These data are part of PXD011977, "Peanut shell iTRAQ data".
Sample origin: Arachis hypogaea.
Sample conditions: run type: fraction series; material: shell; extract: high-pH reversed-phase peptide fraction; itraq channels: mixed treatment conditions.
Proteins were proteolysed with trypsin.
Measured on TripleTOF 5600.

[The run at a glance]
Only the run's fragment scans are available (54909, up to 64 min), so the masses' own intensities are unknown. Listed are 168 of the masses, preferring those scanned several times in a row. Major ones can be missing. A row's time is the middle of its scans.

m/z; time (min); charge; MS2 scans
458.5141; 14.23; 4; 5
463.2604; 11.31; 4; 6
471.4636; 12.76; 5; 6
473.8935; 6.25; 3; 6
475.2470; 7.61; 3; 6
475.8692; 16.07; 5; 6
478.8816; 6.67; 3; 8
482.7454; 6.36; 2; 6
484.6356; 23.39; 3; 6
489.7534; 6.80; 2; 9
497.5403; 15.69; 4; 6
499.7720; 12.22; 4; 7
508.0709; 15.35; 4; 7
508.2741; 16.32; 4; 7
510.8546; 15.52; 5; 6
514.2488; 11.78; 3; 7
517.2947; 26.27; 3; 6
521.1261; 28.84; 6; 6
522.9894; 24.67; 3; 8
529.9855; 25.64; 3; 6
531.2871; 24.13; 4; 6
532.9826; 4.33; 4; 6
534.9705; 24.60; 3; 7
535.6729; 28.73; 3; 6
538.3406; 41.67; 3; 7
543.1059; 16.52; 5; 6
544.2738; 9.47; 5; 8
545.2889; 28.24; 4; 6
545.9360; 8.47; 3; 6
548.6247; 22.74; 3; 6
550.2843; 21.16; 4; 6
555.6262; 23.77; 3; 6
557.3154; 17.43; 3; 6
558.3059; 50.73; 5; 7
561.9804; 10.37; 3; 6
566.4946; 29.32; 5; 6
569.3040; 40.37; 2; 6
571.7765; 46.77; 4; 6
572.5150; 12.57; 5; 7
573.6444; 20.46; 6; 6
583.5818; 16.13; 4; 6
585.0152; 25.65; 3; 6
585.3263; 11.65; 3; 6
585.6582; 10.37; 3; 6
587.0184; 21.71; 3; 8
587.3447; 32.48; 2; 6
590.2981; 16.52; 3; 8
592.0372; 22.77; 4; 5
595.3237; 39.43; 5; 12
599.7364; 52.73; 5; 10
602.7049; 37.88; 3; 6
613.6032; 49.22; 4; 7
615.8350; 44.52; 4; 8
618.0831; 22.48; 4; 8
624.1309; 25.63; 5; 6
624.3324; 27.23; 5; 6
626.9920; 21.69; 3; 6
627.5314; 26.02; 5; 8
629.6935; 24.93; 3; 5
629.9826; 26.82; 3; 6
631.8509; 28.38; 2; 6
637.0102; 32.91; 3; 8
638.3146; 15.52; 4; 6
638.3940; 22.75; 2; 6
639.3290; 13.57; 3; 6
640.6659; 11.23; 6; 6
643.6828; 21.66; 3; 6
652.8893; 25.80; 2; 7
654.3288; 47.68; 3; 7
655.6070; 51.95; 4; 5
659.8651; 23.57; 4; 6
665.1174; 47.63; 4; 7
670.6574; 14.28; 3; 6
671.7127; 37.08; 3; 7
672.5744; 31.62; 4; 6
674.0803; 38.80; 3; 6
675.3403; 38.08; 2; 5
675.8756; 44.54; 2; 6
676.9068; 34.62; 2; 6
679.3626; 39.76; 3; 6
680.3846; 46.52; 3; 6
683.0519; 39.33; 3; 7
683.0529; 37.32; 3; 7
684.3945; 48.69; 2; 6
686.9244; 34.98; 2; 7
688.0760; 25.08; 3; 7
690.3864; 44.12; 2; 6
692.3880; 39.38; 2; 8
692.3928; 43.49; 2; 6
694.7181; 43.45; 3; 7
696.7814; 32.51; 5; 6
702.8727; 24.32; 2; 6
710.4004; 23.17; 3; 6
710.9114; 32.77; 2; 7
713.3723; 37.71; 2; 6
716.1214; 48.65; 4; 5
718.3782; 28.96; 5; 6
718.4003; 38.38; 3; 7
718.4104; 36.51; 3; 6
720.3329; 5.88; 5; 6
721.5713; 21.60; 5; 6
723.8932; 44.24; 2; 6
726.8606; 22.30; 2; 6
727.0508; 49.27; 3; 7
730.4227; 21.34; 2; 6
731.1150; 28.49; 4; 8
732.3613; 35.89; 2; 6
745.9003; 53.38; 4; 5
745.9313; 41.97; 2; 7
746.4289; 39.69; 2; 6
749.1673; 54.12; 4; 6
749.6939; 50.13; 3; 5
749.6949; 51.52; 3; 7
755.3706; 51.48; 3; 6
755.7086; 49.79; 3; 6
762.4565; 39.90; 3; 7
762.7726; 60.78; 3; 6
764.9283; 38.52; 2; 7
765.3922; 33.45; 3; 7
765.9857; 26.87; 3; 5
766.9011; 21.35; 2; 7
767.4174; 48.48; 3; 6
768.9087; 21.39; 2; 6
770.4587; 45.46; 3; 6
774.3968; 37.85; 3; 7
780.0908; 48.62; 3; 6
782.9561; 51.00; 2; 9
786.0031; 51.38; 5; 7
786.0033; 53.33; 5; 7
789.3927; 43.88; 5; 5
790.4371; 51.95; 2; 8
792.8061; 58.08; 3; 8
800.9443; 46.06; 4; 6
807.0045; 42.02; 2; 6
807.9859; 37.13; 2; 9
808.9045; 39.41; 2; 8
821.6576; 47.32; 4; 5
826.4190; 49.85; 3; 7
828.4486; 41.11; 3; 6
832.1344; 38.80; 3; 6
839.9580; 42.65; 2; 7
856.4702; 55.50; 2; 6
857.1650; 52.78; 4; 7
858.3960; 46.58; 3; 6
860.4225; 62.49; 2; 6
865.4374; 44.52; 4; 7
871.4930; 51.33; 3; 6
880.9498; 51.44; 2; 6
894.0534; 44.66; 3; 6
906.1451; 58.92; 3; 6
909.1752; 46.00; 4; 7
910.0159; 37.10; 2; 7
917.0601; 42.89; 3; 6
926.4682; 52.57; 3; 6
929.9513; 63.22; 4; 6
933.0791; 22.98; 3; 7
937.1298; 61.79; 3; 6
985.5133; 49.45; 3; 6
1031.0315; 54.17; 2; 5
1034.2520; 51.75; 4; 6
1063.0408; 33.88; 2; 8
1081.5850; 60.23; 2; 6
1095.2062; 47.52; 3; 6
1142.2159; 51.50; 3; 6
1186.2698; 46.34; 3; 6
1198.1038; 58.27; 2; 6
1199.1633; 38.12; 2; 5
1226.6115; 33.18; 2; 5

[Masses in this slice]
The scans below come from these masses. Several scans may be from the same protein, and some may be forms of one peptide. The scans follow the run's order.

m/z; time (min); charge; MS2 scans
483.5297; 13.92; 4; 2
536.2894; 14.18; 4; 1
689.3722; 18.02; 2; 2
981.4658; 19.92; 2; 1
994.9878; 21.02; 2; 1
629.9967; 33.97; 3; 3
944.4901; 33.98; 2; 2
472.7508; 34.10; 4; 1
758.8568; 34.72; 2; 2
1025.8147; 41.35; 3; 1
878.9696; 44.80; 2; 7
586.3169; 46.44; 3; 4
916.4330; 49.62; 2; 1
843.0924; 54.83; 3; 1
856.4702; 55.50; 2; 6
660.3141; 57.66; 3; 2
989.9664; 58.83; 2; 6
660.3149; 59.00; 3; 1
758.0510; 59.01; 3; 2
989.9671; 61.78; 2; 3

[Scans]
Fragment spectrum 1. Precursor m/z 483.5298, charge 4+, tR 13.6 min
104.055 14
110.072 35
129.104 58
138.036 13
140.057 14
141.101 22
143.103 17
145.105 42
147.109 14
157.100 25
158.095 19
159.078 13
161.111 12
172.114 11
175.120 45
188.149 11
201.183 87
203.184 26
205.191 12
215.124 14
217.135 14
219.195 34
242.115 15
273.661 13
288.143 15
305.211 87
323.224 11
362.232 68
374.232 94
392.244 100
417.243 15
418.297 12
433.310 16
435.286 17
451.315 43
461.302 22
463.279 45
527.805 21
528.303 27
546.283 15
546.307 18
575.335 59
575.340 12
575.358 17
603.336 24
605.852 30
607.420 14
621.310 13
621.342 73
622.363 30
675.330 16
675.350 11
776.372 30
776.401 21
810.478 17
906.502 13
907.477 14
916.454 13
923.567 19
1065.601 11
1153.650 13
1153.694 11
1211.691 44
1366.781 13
Call: (+304.21)-VSMVGVYGLGGVGK(+304.21) [0.60]
Peaks accounted for:
104.055 → immonium M
305.211 → tag ion
433.310 → y1-H2O
451.315 → y1
527.805 → y8^2
528.303 → y8^2 iso1
605.852 → y10^2
607.420 → y3
622.363 → b3
1153.694 → y9

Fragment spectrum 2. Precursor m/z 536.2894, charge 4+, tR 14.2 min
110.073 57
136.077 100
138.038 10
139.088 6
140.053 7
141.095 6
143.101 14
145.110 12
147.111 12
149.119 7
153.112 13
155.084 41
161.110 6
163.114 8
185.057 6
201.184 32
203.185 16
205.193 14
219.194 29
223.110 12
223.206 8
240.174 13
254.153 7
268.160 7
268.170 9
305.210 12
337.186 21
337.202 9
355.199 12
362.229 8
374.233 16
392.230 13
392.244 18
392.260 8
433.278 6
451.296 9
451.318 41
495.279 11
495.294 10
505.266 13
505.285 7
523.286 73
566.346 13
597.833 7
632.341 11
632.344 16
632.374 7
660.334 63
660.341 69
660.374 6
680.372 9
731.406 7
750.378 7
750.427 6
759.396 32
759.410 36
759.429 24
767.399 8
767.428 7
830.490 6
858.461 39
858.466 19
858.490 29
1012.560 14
Call: (+304.21)-SMHVVPGISYSNDK(+304.21) [0.99]
Peaks accounted for:
110.073 → immonium H
136.077 → immonium Y
355.199 → internal PGIS
392.244 → b1
451.318 → y1
495.294 → a2
505.266 → b2-H2O
523.286 → b2
566.346 → y2
597.833 → b9-H2O^2
632.344 → a3
660.341 → b3
759.410 → b4
767.428 → y4
830.490 → a5
858.490 → b5
1012.560 → b7

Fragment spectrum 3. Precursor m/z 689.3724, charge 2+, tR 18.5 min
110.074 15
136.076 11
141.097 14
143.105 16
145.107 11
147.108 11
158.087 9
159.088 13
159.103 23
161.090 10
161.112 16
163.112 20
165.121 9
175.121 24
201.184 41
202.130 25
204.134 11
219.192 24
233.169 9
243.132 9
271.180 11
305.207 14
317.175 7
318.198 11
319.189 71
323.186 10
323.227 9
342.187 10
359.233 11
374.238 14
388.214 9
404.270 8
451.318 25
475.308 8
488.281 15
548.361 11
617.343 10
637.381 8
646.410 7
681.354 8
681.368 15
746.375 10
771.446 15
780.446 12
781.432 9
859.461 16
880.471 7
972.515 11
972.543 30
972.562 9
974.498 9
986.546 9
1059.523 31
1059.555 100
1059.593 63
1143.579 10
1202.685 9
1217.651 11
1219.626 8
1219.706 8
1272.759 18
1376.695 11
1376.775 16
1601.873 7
Call: unknown

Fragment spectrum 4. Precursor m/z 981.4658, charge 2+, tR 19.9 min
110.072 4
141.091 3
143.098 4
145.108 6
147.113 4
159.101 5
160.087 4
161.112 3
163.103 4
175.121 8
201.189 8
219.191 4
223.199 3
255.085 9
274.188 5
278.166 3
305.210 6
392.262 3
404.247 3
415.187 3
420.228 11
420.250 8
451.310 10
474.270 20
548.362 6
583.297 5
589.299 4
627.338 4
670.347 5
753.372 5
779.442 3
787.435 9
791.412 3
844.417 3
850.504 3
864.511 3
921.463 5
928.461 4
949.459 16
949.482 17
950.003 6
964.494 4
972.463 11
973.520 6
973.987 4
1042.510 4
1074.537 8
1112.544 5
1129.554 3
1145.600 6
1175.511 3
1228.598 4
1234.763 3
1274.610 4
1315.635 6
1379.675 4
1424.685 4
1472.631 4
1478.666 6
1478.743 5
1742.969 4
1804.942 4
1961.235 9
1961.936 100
Call: (+304.21)-DYSM(+15.99)ATADVVDAEVR [0.99]
Peaks accounted for:
175.121 → y1
274.188 → y2
415.187 → internal VDAE
420.250 → b1
474.270 → y4
583.297 → b2
589.299 → y5
670.347 → b3
753.372 → b4-CH4SO
787.435 → y7
949.482 → precursor-CH4SO^2
972.463 → precursor-H2O^2
973.520 → y9
1074.537 → y10
1145.600 → y11
1175.511 → b8
1274.610 → b9
1379.675 → y13
1424.685 → b11-CH4SO

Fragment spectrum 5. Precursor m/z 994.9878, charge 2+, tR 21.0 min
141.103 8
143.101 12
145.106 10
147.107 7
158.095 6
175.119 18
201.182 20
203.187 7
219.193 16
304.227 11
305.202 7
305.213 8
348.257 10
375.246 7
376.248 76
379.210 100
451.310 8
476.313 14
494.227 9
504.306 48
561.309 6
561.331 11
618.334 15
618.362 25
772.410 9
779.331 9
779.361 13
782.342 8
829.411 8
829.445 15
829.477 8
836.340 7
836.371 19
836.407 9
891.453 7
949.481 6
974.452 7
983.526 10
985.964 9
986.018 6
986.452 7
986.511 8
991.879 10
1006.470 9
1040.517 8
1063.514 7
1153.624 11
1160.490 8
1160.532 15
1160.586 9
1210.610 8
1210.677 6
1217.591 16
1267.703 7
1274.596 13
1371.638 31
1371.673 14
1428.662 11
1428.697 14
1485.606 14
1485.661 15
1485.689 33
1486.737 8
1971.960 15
Call: (+304.21)-AQGGPGGPGGLGGPMDFGR [0.99]
Peaks accounted for:
158.095 → y1-NH3
175.119 → y1
305.213 → tag ion
348.257 → a1
376.248 → b1
379.210 → y3
476.313 → a2
494.227 → y4
504.306 → b2
561.331 → b3
618.362 → b4
772.410 → b6
779.361 → y7
829.445 → b7
836.371 → y8
983.526 → b9
1006.470 → y10
1063.514 → y11
1153.624 → b11
1160.532 → y12
1217.591 → y13
1274.596 → y14
1371.638 → y15
1428.662 → y16
1485.689 → y17

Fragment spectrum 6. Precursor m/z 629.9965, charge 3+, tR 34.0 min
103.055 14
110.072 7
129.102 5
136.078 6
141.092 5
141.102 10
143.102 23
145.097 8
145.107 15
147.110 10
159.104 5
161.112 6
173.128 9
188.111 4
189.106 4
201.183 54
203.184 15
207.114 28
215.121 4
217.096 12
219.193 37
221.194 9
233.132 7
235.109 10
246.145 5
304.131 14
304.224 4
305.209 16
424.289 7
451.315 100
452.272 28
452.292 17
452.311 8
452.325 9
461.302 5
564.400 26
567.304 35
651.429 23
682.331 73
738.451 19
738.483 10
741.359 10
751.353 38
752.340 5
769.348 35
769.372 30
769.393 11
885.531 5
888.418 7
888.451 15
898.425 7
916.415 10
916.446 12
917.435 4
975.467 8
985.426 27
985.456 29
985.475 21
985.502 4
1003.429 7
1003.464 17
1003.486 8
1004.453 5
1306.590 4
Call: (+304.21)-FDDSFSFSSIK(+304.21) [0.99]
Peaks accounted for:
217.096 → internal SF-H2O
235.109 → internal SF
305.209 → tag ion
424.289 → a1
451.315 → y1
452.272 → b1
564.400 → y2
567.304 → b2
651.429 → y3
682.331 → b3
738.451 → y4
751.353 → b4-H2O
769.372 → b4
885.531 → y5
898.425 → b5-H2O
975.467 → a6
985.456 → b6-H2O
1003.464 → b6
1306.590 → b9-H2O

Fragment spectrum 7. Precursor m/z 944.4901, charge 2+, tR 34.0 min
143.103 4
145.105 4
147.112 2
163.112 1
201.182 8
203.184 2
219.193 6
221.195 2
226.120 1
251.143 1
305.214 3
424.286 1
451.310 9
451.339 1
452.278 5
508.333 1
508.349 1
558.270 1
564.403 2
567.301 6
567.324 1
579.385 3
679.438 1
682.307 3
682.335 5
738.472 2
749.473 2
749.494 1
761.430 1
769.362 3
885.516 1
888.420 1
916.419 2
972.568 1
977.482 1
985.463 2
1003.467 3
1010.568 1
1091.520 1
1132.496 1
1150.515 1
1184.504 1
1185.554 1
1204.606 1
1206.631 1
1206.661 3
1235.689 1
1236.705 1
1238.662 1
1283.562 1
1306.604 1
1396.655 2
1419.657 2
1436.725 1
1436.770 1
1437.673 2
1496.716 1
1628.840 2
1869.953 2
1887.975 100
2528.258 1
The same neutral mass as scan 6, at another charge and at about the same time. The peaks in common include scan 6's b1, b2, b3, b4, b6, y1, y2 and y5.
Call: (+304.21)-FDDSFSFSSIK(+304.21) [0.99]
Peaks accounted for:
424.286 → a1
451.310 → y1
452.278 → b1
564.403 → y2
567.301 → b2
682.335 → b3
738.472 → y4
769.362 → b4
885.516 → y5
916.419 → b5
972.568 → y6
985.463 → b6-H2O
1003.467 → b6
1132.496 → b7-H2O
1150.515 → b7
1206.661 → y8
1306.604 → b9-H2O
1419.657 → b10-H2O
1436.725 → y10
1437.673 → b10
1887.975 → precursor

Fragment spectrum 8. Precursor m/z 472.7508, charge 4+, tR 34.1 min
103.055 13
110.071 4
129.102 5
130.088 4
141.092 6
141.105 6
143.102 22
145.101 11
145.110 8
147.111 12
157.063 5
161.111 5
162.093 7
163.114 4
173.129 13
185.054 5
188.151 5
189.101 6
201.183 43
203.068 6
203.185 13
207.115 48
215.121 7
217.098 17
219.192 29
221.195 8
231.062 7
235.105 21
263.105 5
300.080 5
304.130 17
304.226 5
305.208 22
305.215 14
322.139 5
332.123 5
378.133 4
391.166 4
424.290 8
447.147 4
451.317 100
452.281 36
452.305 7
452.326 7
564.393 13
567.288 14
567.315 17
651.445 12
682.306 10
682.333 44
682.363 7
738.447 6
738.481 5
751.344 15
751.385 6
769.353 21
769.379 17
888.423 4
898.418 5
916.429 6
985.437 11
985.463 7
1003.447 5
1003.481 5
The same neutral mass as scan 6, in a different charge state and at about the same time. The peaks in common include scan 6's b1, b2, b3, b4, b6, y1 and y2.
Call: (+304.21)-FDDSFSFSSIK(+304.21) [0.99]
Peaks accounted for:
304.130 → internal SFS-H2O
305.215 → tag ion
322.139 → internal SFS
424.290 → a1
451.317 → y1
452.281 → b1
564.393 → y2
567.315 → b2
651.445 → y3
682.333 → b3
738.481 → y4
751.344 → b4-H2O
769.379 → b4
898.418 → b5-H2O
916.429 → b5
985.463 → b6-H2O
1003.481 → b6

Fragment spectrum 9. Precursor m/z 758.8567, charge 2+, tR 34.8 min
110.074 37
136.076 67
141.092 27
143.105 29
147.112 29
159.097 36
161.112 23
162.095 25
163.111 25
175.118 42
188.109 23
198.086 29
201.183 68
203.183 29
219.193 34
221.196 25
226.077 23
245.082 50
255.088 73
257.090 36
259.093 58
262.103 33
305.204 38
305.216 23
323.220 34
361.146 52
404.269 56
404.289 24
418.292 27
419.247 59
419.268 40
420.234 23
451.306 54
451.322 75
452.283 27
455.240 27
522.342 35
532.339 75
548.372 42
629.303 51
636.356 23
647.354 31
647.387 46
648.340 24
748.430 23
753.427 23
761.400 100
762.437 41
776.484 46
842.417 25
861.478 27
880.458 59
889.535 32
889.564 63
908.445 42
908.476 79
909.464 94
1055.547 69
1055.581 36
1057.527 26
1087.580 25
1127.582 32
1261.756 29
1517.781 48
Call: (+304.21)-NIDNFFAENE [0.99]
Peaks accounted for:
262.103 → y2
419.247 → b1
532.339 → b2
647.354 → b3
761.400 → b4
908.476 → b5
1055.547 → b6

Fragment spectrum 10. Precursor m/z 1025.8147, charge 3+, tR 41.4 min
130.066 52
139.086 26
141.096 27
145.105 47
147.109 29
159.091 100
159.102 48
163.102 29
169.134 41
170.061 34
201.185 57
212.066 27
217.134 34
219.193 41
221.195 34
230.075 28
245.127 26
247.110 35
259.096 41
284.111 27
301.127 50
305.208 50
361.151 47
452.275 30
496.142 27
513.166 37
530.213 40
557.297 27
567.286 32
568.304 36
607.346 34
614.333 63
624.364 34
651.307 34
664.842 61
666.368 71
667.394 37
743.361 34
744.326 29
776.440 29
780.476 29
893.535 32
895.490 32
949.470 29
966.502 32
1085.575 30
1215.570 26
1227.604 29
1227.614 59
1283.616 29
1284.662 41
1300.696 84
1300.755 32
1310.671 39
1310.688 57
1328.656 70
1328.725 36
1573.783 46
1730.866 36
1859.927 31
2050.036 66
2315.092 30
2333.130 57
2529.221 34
Call: (+304.21)-YRPSSAFNTPFWTTNSGNPVWNNN [0.90]
Peaks accounted for:
159.091 → immonium W
230.075 → y2-NH3
361.151 → y3
557.297 → b7^2
607.346 → b2-NH3
614.333 → b8^2
624.364 → b2
664.842 → b9^2
743.361 → y6
895.490 → b5
1215.570 → b19^2
1227.614 → b8
1310.688 → b9-H2O
1859.927 → b13
2315.092 → b18-H2O
2333.130 → b18
2529.221 → b20

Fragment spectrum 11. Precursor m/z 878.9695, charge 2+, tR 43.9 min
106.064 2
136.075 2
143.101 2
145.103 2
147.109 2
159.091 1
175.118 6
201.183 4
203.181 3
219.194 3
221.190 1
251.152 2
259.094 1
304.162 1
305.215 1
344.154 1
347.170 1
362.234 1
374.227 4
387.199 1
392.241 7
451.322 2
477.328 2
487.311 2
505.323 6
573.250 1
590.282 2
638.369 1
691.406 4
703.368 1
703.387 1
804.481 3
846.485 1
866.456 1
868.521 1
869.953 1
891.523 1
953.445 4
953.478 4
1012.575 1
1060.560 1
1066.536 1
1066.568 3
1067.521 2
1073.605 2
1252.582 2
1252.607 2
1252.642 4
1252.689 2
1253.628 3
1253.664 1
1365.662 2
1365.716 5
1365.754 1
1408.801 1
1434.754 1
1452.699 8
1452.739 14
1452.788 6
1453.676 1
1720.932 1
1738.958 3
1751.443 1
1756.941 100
Call: (+304.21)-SIWISYLTQADR [0.99]
Peaks accounted for:
136.075 → immonium Y
159.091 → immonium W
175.118 → y1
344.154 → y3-NH3
387.199 → internal WIS
392.241 → b1
477.328 → a2
487.311 → b2-H2O
505.323 → b2
590.282 → y5
691.406 → b3
703.368 → y6
804.481 → b4
891.523 → b5
953.478 → y8
1066.568 → y9
1252.642 → y10
1365.716 → y11
1756.941 → precursor

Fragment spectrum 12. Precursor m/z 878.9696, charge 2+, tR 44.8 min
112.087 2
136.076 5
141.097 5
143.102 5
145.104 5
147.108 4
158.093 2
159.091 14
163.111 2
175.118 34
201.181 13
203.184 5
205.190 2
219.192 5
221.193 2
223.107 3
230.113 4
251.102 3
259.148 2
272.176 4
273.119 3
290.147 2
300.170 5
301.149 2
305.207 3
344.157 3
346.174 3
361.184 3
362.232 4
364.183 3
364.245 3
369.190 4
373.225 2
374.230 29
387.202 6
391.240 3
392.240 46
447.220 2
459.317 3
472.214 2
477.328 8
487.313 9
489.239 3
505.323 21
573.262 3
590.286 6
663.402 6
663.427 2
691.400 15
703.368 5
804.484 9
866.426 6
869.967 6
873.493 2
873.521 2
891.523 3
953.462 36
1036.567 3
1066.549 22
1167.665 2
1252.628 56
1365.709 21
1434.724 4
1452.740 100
Same precursor as scan 11. Shared peaks include that scan's b5, y1, y5, y6, y8, y9, y10 and y11.
Call: (+304.21)-SIWISYLTQADR [0.99]
Peaks accounted for:
112.087 → immonium R-NH3
136.076 → immonium Y
158.093 → y1-NH3
159.091 → immonium W
175.118 → y1
223.107 → internal SY-CO
230.113 → internal TQ
251.102 → internal SY
272.176 → internal IW-CO
273.119 → y2-NH3
290.147 → y2
300.170 → internal IW
301.149 → internal TQA
344.157 → y3-NH3
346.174 → internal ISY-H2O
361.184 → y3
364.183 → internal ISY
364.245 → a1
369.190 → internal WIS-H2O
387.202 → internal WIS
392.240 → b1
472.214 → y4-NH3
477.328 → a2
487.313 → b2-H2O
489.239 → y4
505.323 → b2
573.262 → y5-NH3
590.286 → y5
663.402 → a3
691.400 → b3
703.368 → y6
804.484 → b4
866.426 → y7
869.967 → precursor-H2O^2
873.521 → b5-H2O
891.523 → b5
953.462 → y8
1036.567 → b6-H2O
1066.549 → y9
1167.665 → b7
1252.628 → y10
1365.709 → y11

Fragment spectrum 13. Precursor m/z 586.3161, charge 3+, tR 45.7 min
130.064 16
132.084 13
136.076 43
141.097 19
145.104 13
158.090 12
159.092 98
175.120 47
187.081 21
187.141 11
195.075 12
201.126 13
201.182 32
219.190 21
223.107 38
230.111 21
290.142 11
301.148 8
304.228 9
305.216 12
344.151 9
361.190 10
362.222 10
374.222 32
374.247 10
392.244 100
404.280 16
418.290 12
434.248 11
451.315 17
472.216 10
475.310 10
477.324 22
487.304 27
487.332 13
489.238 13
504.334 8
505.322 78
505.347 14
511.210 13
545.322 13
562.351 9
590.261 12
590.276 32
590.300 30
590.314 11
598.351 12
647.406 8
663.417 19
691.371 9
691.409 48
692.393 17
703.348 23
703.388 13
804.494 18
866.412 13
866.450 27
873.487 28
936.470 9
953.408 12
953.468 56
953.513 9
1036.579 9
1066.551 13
Same neutral mass as scan 12, in a different charge state. Shared peaks include scan 12's b4, y1, y2, y3, y4, y5, y8 and y9.
Call: (+304.21)-SIWISYLTQADR [0.99]
Peaks accounted for:
136.076 → immonium Y
158.090 → y1-NH3
159.092 → immonium W
175.120 → y1
290.142 → y2
305.216 → tag ion
344.151 → y3-NH3
361.190 → y3
392.244 → b1
472.216 → y4-NH3
489.238 → y4
505.322 → b2
590.300 → y5
663.417 → a3
691.409 → b3
804.494 → b4
866.450 → y7
953.468 → y8
1036.579 → b6-H2O
1066.551 → y9

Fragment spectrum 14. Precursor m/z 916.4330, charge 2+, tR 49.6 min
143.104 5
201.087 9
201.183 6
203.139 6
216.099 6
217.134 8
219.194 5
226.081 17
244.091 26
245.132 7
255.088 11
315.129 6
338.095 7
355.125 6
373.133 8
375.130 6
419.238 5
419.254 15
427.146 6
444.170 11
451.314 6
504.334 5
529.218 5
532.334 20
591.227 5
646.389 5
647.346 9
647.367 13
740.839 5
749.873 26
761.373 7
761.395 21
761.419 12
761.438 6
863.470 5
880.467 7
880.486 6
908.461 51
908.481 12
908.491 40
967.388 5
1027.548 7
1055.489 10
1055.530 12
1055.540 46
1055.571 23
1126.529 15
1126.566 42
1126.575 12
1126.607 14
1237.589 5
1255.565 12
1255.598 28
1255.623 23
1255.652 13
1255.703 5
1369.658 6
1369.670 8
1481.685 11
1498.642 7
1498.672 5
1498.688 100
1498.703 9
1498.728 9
Relative to scan 9, the neutral mass is about 315.15 Da heavier. Shared peaks include that scan's b1, b2, b3, b5 and b6.
Call: (+304.21)-NIDNFFAENEMLA [0.99]
Peaks accounted for:
203.139 → y2
315.129 → internal AEN
355.125 → internal ENE-H2O
373.133 → internal ENE
375.130 → internal NEM
419.254 → b1
444.170 → internal AENE
532.334 → b2
647.367 → b3
761.419 → b4
880.486 → a5
908.481 → b5
1027.548 → a6
1055.540 → b6
1126.575 → b7
1255.623 → b8
1369.670 → b9
1481.685 → b10-NH3
1498.703 → b10

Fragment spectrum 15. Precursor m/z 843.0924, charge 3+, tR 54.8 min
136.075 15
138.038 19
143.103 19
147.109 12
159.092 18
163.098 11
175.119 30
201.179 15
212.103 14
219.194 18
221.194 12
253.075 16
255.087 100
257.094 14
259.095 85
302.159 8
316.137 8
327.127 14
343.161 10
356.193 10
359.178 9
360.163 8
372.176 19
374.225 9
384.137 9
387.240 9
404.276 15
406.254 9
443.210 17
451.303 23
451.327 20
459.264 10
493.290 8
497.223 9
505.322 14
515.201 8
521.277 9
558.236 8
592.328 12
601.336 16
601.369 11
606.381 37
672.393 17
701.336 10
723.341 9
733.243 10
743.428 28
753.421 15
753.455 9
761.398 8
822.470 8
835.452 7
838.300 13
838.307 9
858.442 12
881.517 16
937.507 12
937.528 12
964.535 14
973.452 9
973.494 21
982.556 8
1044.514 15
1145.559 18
Call: (+304.21)-TSIFQTALDTTADDAAAAAAAAR [0.99]
Peaks accounted for:
175.119 → y1
406.254 → b1
459.264 → y5
493.290 → b2
601.336 → y7
606.381 → b3
743.428 → y9
753.455 → b4
858.442 → y10
881.517 → b5
964.535 → b6-H2O
973.452 → y11
982.556 → b6
1044.514 → y12
1145.559 → y13

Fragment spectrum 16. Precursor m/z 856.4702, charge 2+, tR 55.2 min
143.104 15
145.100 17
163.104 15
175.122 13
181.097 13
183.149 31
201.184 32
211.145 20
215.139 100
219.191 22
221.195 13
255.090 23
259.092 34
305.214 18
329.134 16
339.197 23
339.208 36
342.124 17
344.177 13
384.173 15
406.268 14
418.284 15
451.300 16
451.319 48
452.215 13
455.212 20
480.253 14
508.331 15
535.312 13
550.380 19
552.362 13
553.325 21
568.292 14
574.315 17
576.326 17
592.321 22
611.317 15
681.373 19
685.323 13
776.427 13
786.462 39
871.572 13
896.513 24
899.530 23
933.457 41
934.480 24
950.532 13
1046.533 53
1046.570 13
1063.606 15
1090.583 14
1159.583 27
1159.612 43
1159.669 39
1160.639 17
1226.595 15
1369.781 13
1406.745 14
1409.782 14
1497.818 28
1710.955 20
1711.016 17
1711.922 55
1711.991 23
Call: (+304.21)-TWPEDILPLQPV [0.98]
Peaks accounted for:
215.139 → y2
406.268 → b1
455.212 → internal PEDI
553.325 → y5
568.292 → internal PEDIL
574.315 → b2-H2O
933.457 → b5
1046.533 → b6
1159.612 → b7
1369.781 → b9
1497.818 → b10

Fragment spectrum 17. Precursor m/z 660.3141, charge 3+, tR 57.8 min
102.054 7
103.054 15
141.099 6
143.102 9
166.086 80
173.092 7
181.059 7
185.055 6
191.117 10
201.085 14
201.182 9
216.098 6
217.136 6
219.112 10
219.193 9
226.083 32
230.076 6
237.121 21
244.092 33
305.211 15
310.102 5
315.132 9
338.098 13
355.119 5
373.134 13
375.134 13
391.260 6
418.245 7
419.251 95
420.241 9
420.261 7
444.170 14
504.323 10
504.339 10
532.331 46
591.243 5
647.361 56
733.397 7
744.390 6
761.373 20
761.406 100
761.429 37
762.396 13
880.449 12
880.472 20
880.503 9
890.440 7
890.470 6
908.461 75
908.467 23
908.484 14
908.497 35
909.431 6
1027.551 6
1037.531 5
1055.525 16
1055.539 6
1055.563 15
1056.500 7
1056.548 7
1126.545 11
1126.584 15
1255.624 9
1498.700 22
Against scan 14, this peptide measures about 147.07 Da heavier. The peaks in common include scan 14's b2, b3, b4, b5, b6, b7, b8 and b10.
Call: (+304.21)-NIDNFFAENEMLAF [0.99]
Peaks accounted for:
102.054 → immonium E
166.086 → y1
173.092 → internal AE-CO
201.085 → internal AE
216.098 → internal EN-CO
219.112 → y2-H2O
230.076 → internal DN
237.121 → y2
244.092 → internal EN
305.211 → tag ion
373.134 → internal ENE
375.134 → internal NEM
391.260 → a1
419.251 → b1
444.170 → internal AENE
504.339 → a2
532.331 → b2
647.361 → b3
744.390 → b4-NH3
761.406 → b4
880.472 → a5
890.470 → b5-H2O
908.484 → b5
1027.551 → a6
1037.531 → b6-H2O
1055.539 → b6
1056.548 → b6 iso1
1126.584 → b7
1255.624 → b8
1498.700 → b10

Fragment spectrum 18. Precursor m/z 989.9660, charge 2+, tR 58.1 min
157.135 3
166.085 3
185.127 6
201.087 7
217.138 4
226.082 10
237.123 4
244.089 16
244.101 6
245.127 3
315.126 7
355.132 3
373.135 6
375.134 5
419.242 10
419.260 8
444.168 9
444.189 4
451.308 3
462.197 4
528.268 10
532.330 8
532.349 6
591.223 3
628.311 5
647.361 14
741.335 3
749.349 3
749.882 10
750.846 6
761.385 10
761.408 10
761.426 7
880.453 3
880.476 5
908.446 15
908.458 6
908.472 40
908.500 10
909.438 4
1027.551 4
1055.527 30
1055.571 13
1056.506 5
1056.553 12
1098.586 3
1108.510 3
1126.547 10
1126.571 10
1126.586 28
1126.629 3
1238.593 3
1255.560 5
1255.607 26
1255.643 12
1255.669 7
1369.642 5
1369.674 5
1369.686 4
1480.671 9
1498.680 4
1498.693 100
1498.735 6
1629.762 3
The same neutral mass as scan 17, in a different charge state and at about the same time. The peaks in common include that scan's b4, b5, b6, b7, b8, b10, y1 and y2.
Call: (+304.21)-NIDNFFAENEMLAF [0.99]
Peaks accounted for:
157.135 → internal LA-CO
166.085 → y1
185.127 → internal LA
201.087 → internal AE
237.123 → y2
373.135 → internal ENE
375.134 → internal NEM
419.260 → b1
444.168 → internal AENE
462.197 → internal FAEN
532.349 → b2
647.361 → b3
761.408 → b4
880.476 → a5
908.472 → b5
1027.551 → a6
1055.527 → b6
1098.586 → a7
1126.586 → b7
1238.593 → b8-NH3
1255.643 → b8
1369.674 → b9
1498.693 → b10
1629.762 → b11

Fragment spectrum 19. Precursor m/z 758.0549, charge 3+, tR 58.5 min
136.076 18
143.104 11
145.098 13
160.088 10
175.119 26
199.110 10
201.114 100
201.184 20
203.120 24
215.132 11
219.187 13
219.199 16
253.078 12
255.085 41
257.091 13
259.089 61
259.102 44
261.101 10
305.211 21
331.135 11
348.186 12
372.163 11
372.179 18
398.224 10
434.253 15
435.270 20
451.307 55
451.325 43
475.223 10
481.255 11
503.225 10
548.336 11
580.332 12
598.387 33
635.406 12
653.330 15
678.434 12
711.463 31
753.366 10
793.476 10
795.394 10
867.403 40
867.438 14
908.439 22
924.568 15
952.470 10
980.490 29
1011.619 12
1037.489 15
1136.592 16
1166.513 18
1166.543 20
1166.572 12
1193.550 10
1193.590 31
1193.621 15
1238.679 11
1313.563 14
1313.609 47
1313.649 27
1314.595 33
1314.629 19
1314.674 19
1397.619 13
Call: (+304.21)-EGNFDLVGNN(-17.03)FPVFFIR [0.20]; else (+304.21)-EGNFDLVGN(-17.03)NFPVFFIR [0.20]
Fragments explained for the first candidate:
175.119 → y1
305.211 → tag ion
434.253 → b1
435.270 → y3
867.403 → b5
980.490 → b6
1136.592 → b8
1193.621 → y10

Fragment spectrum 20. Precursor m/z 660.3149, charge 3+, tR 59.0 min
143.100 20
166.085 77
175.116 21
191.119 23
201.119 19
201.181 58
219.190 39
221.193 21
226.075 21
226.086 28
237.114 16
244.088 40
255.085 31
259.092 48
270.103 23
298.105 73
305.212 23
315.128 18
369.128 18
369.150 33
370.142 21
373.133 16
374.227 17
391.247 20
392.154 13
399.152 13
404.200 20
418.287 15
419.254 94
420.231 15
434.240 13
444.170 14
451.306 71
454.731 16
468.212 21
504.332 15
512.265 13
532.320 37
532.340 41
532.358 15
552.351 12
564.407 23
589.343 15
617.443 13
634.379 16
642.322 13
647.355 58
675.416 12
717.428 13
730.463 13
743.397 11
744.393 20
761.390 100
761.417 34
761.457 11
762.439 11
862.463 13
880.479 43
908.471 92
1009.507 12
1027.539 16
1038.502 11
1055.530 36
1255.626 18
Same precursor as scan 17. Shared peaks include scan 17's b1, b2, b3, b4, b5, b6, b8 and y1.
Call: (+304.21)-NIDNFFAENEMLAF [0.99]
Peaks accounted for:
166.085 → y1
305.212 → tag ion
315.128 → internal AEN
373.133 → internal ENE
419.254 → b1
444.170 → internal AENE
504.332 → a2
532.340 → b2
647.355 → b3
743.397 → b4-H2O
744.393 → b4-NH3
761.417 → b4
880.479 → a5
908.471 → b5
1027.539 → a6
1038.502 → b6-NH3
1055.530 → b6
1255.626 → b8

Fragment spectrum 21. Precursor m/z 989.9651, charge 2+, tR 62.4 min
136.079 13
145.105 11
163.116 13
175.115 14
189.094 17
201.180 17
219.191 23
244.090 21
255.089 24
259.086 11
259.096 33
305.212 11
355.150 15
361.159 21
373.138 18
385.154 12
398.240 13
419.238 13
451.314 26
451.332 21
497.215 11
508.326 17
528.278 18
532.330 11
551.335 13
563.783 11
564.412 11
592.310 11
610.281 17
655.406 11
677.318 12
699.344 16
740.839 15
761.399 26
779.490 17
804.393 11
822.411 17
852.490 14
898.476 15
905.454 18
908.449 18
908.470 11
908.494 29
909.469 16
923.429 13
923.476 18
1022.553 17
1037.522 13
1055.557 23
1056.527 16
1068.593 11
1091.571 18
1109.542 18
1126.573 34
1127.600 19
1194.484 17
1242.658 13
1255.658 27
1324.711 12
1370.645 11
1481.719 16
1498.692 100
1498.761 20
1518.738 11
Same precursor as scan 18, but 4 min later. Recurring here: scan 18's b4, b5, b7 and b10.
Call: (+304.21)-NIDNFFAENEMLAF [0.99]
Peaks accounted for:
532.330 → b2
610.281 → y5
761.399 → b4
908.470 → b5
1037.522 → b6-H2O
1109.542 → b7-NH3
1126.573 → b7
1498.692 → b10

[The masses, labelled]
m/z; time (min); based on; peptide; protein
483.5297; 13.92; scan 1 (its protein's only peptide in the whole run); (+304.21)-VSMVGVYGLGGVGK(+304.21) (uncertain); AAA+ ATPase domain-containing protein (A0A445AIX7), if the peptide is right (rests on one peptide)
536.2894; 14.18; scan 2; (+304.21)-SMHVVPGISYSNDK(+304.21); Catalase (A0A445BRP0)
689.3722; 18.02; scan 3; unassigned; -
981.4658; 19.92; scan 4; (+304.21)-DYSM(+15.99)ATADVVDAEVR; Uncharacterized protein (A0A444YG83)
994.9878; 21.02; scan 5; (+304.21)-AQGGPGGPGGLGGPMDFGR; Uncharacterized protein (A0A444YG83)
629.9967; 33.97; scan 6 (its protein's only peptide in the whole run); (+304.21)-FDDSFSFSSIK(+304.21); Uncharacterized protein (A0A444Y8X4) (rests on one peptide)
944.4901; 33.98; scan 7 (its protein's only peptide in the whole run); (+304.21)-FDDSFSFSSIK(+304.21); Uncharacterized protein (A0A444Y8X4) (rests on one peptide)
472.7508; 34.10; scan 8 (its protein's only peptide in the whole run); (+304.21)-FDDSFSFSSIK(+304.21); Uncharacterized protein (A0A444Y8X4) (rests on one peptide)
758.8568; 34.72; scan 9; (+304.21)-NIDNFFAENE; Catalase (A0A445BRP0)
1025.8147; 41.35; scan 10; (+304.21)-YRPSSAFNTPFWTTNSGNPVWNNN; Catalase (A0A445BRP0)
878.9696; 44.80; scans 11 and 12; (+304.21)-SIWISYLTQADR; Catalase (A0A445BRP0)
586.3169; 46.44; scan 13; (+304.21)-SIWISYLTQADR; Catalase (A0A445BRP0)
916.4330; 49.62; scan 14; (+304.21)-NIDNFFAENEMLA; Catalase (A0A445BRP0)
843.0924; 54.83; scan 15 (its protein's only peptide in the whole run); (+304.21)-TSIFQTALDTTADDAAAAAAAAR; ABC transporter G family member (A0A444Y907) (rests on one peptide)
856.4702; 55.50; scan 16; (+304.21)-TWPEDILPLQPV; Catalase (A0A445BRP0)
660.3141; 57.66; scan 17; (+304.21)-NIDNFFAENEMLAF; Catalase (A0A445BRP0)
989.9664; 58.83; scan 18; (+304.21)-NIDNFFAENEMLAF; Catalase (A0A445BRP0)
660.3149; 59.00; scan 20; (+304.21)-NIDNFFAENEMLAF; Catalase (A0A445BRP0)
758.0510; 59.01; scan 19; (+304.21)-EGNFDLVGNN(-17.03)FPVFFIR (only a guess); Catalase (A0A445BRP0), if the peptide is right
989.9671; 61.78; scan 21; (+304.21)-NIDNFFAENEMLAF; Catalase (A0A445BRP0)

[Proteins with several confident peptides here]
- Scans 2, 9, 10, 11, 12, 13, 14, 16, 17, 18, 20 and 21: 7 peptides of Catalase (Ahy_A08g037744, A0A445BRP0). These scans cover residues 6-29, 292-303, 311-338 and 464-475 of its 491 residues. Scan 19 may belong here too.
- Scans 4 and 5: 2 peptides of Uncharacterized protein (Ahy_B06g079784, A0A444YG83). These scans cover residues 1555-1573 and 1976-1990 of its 2043 residues.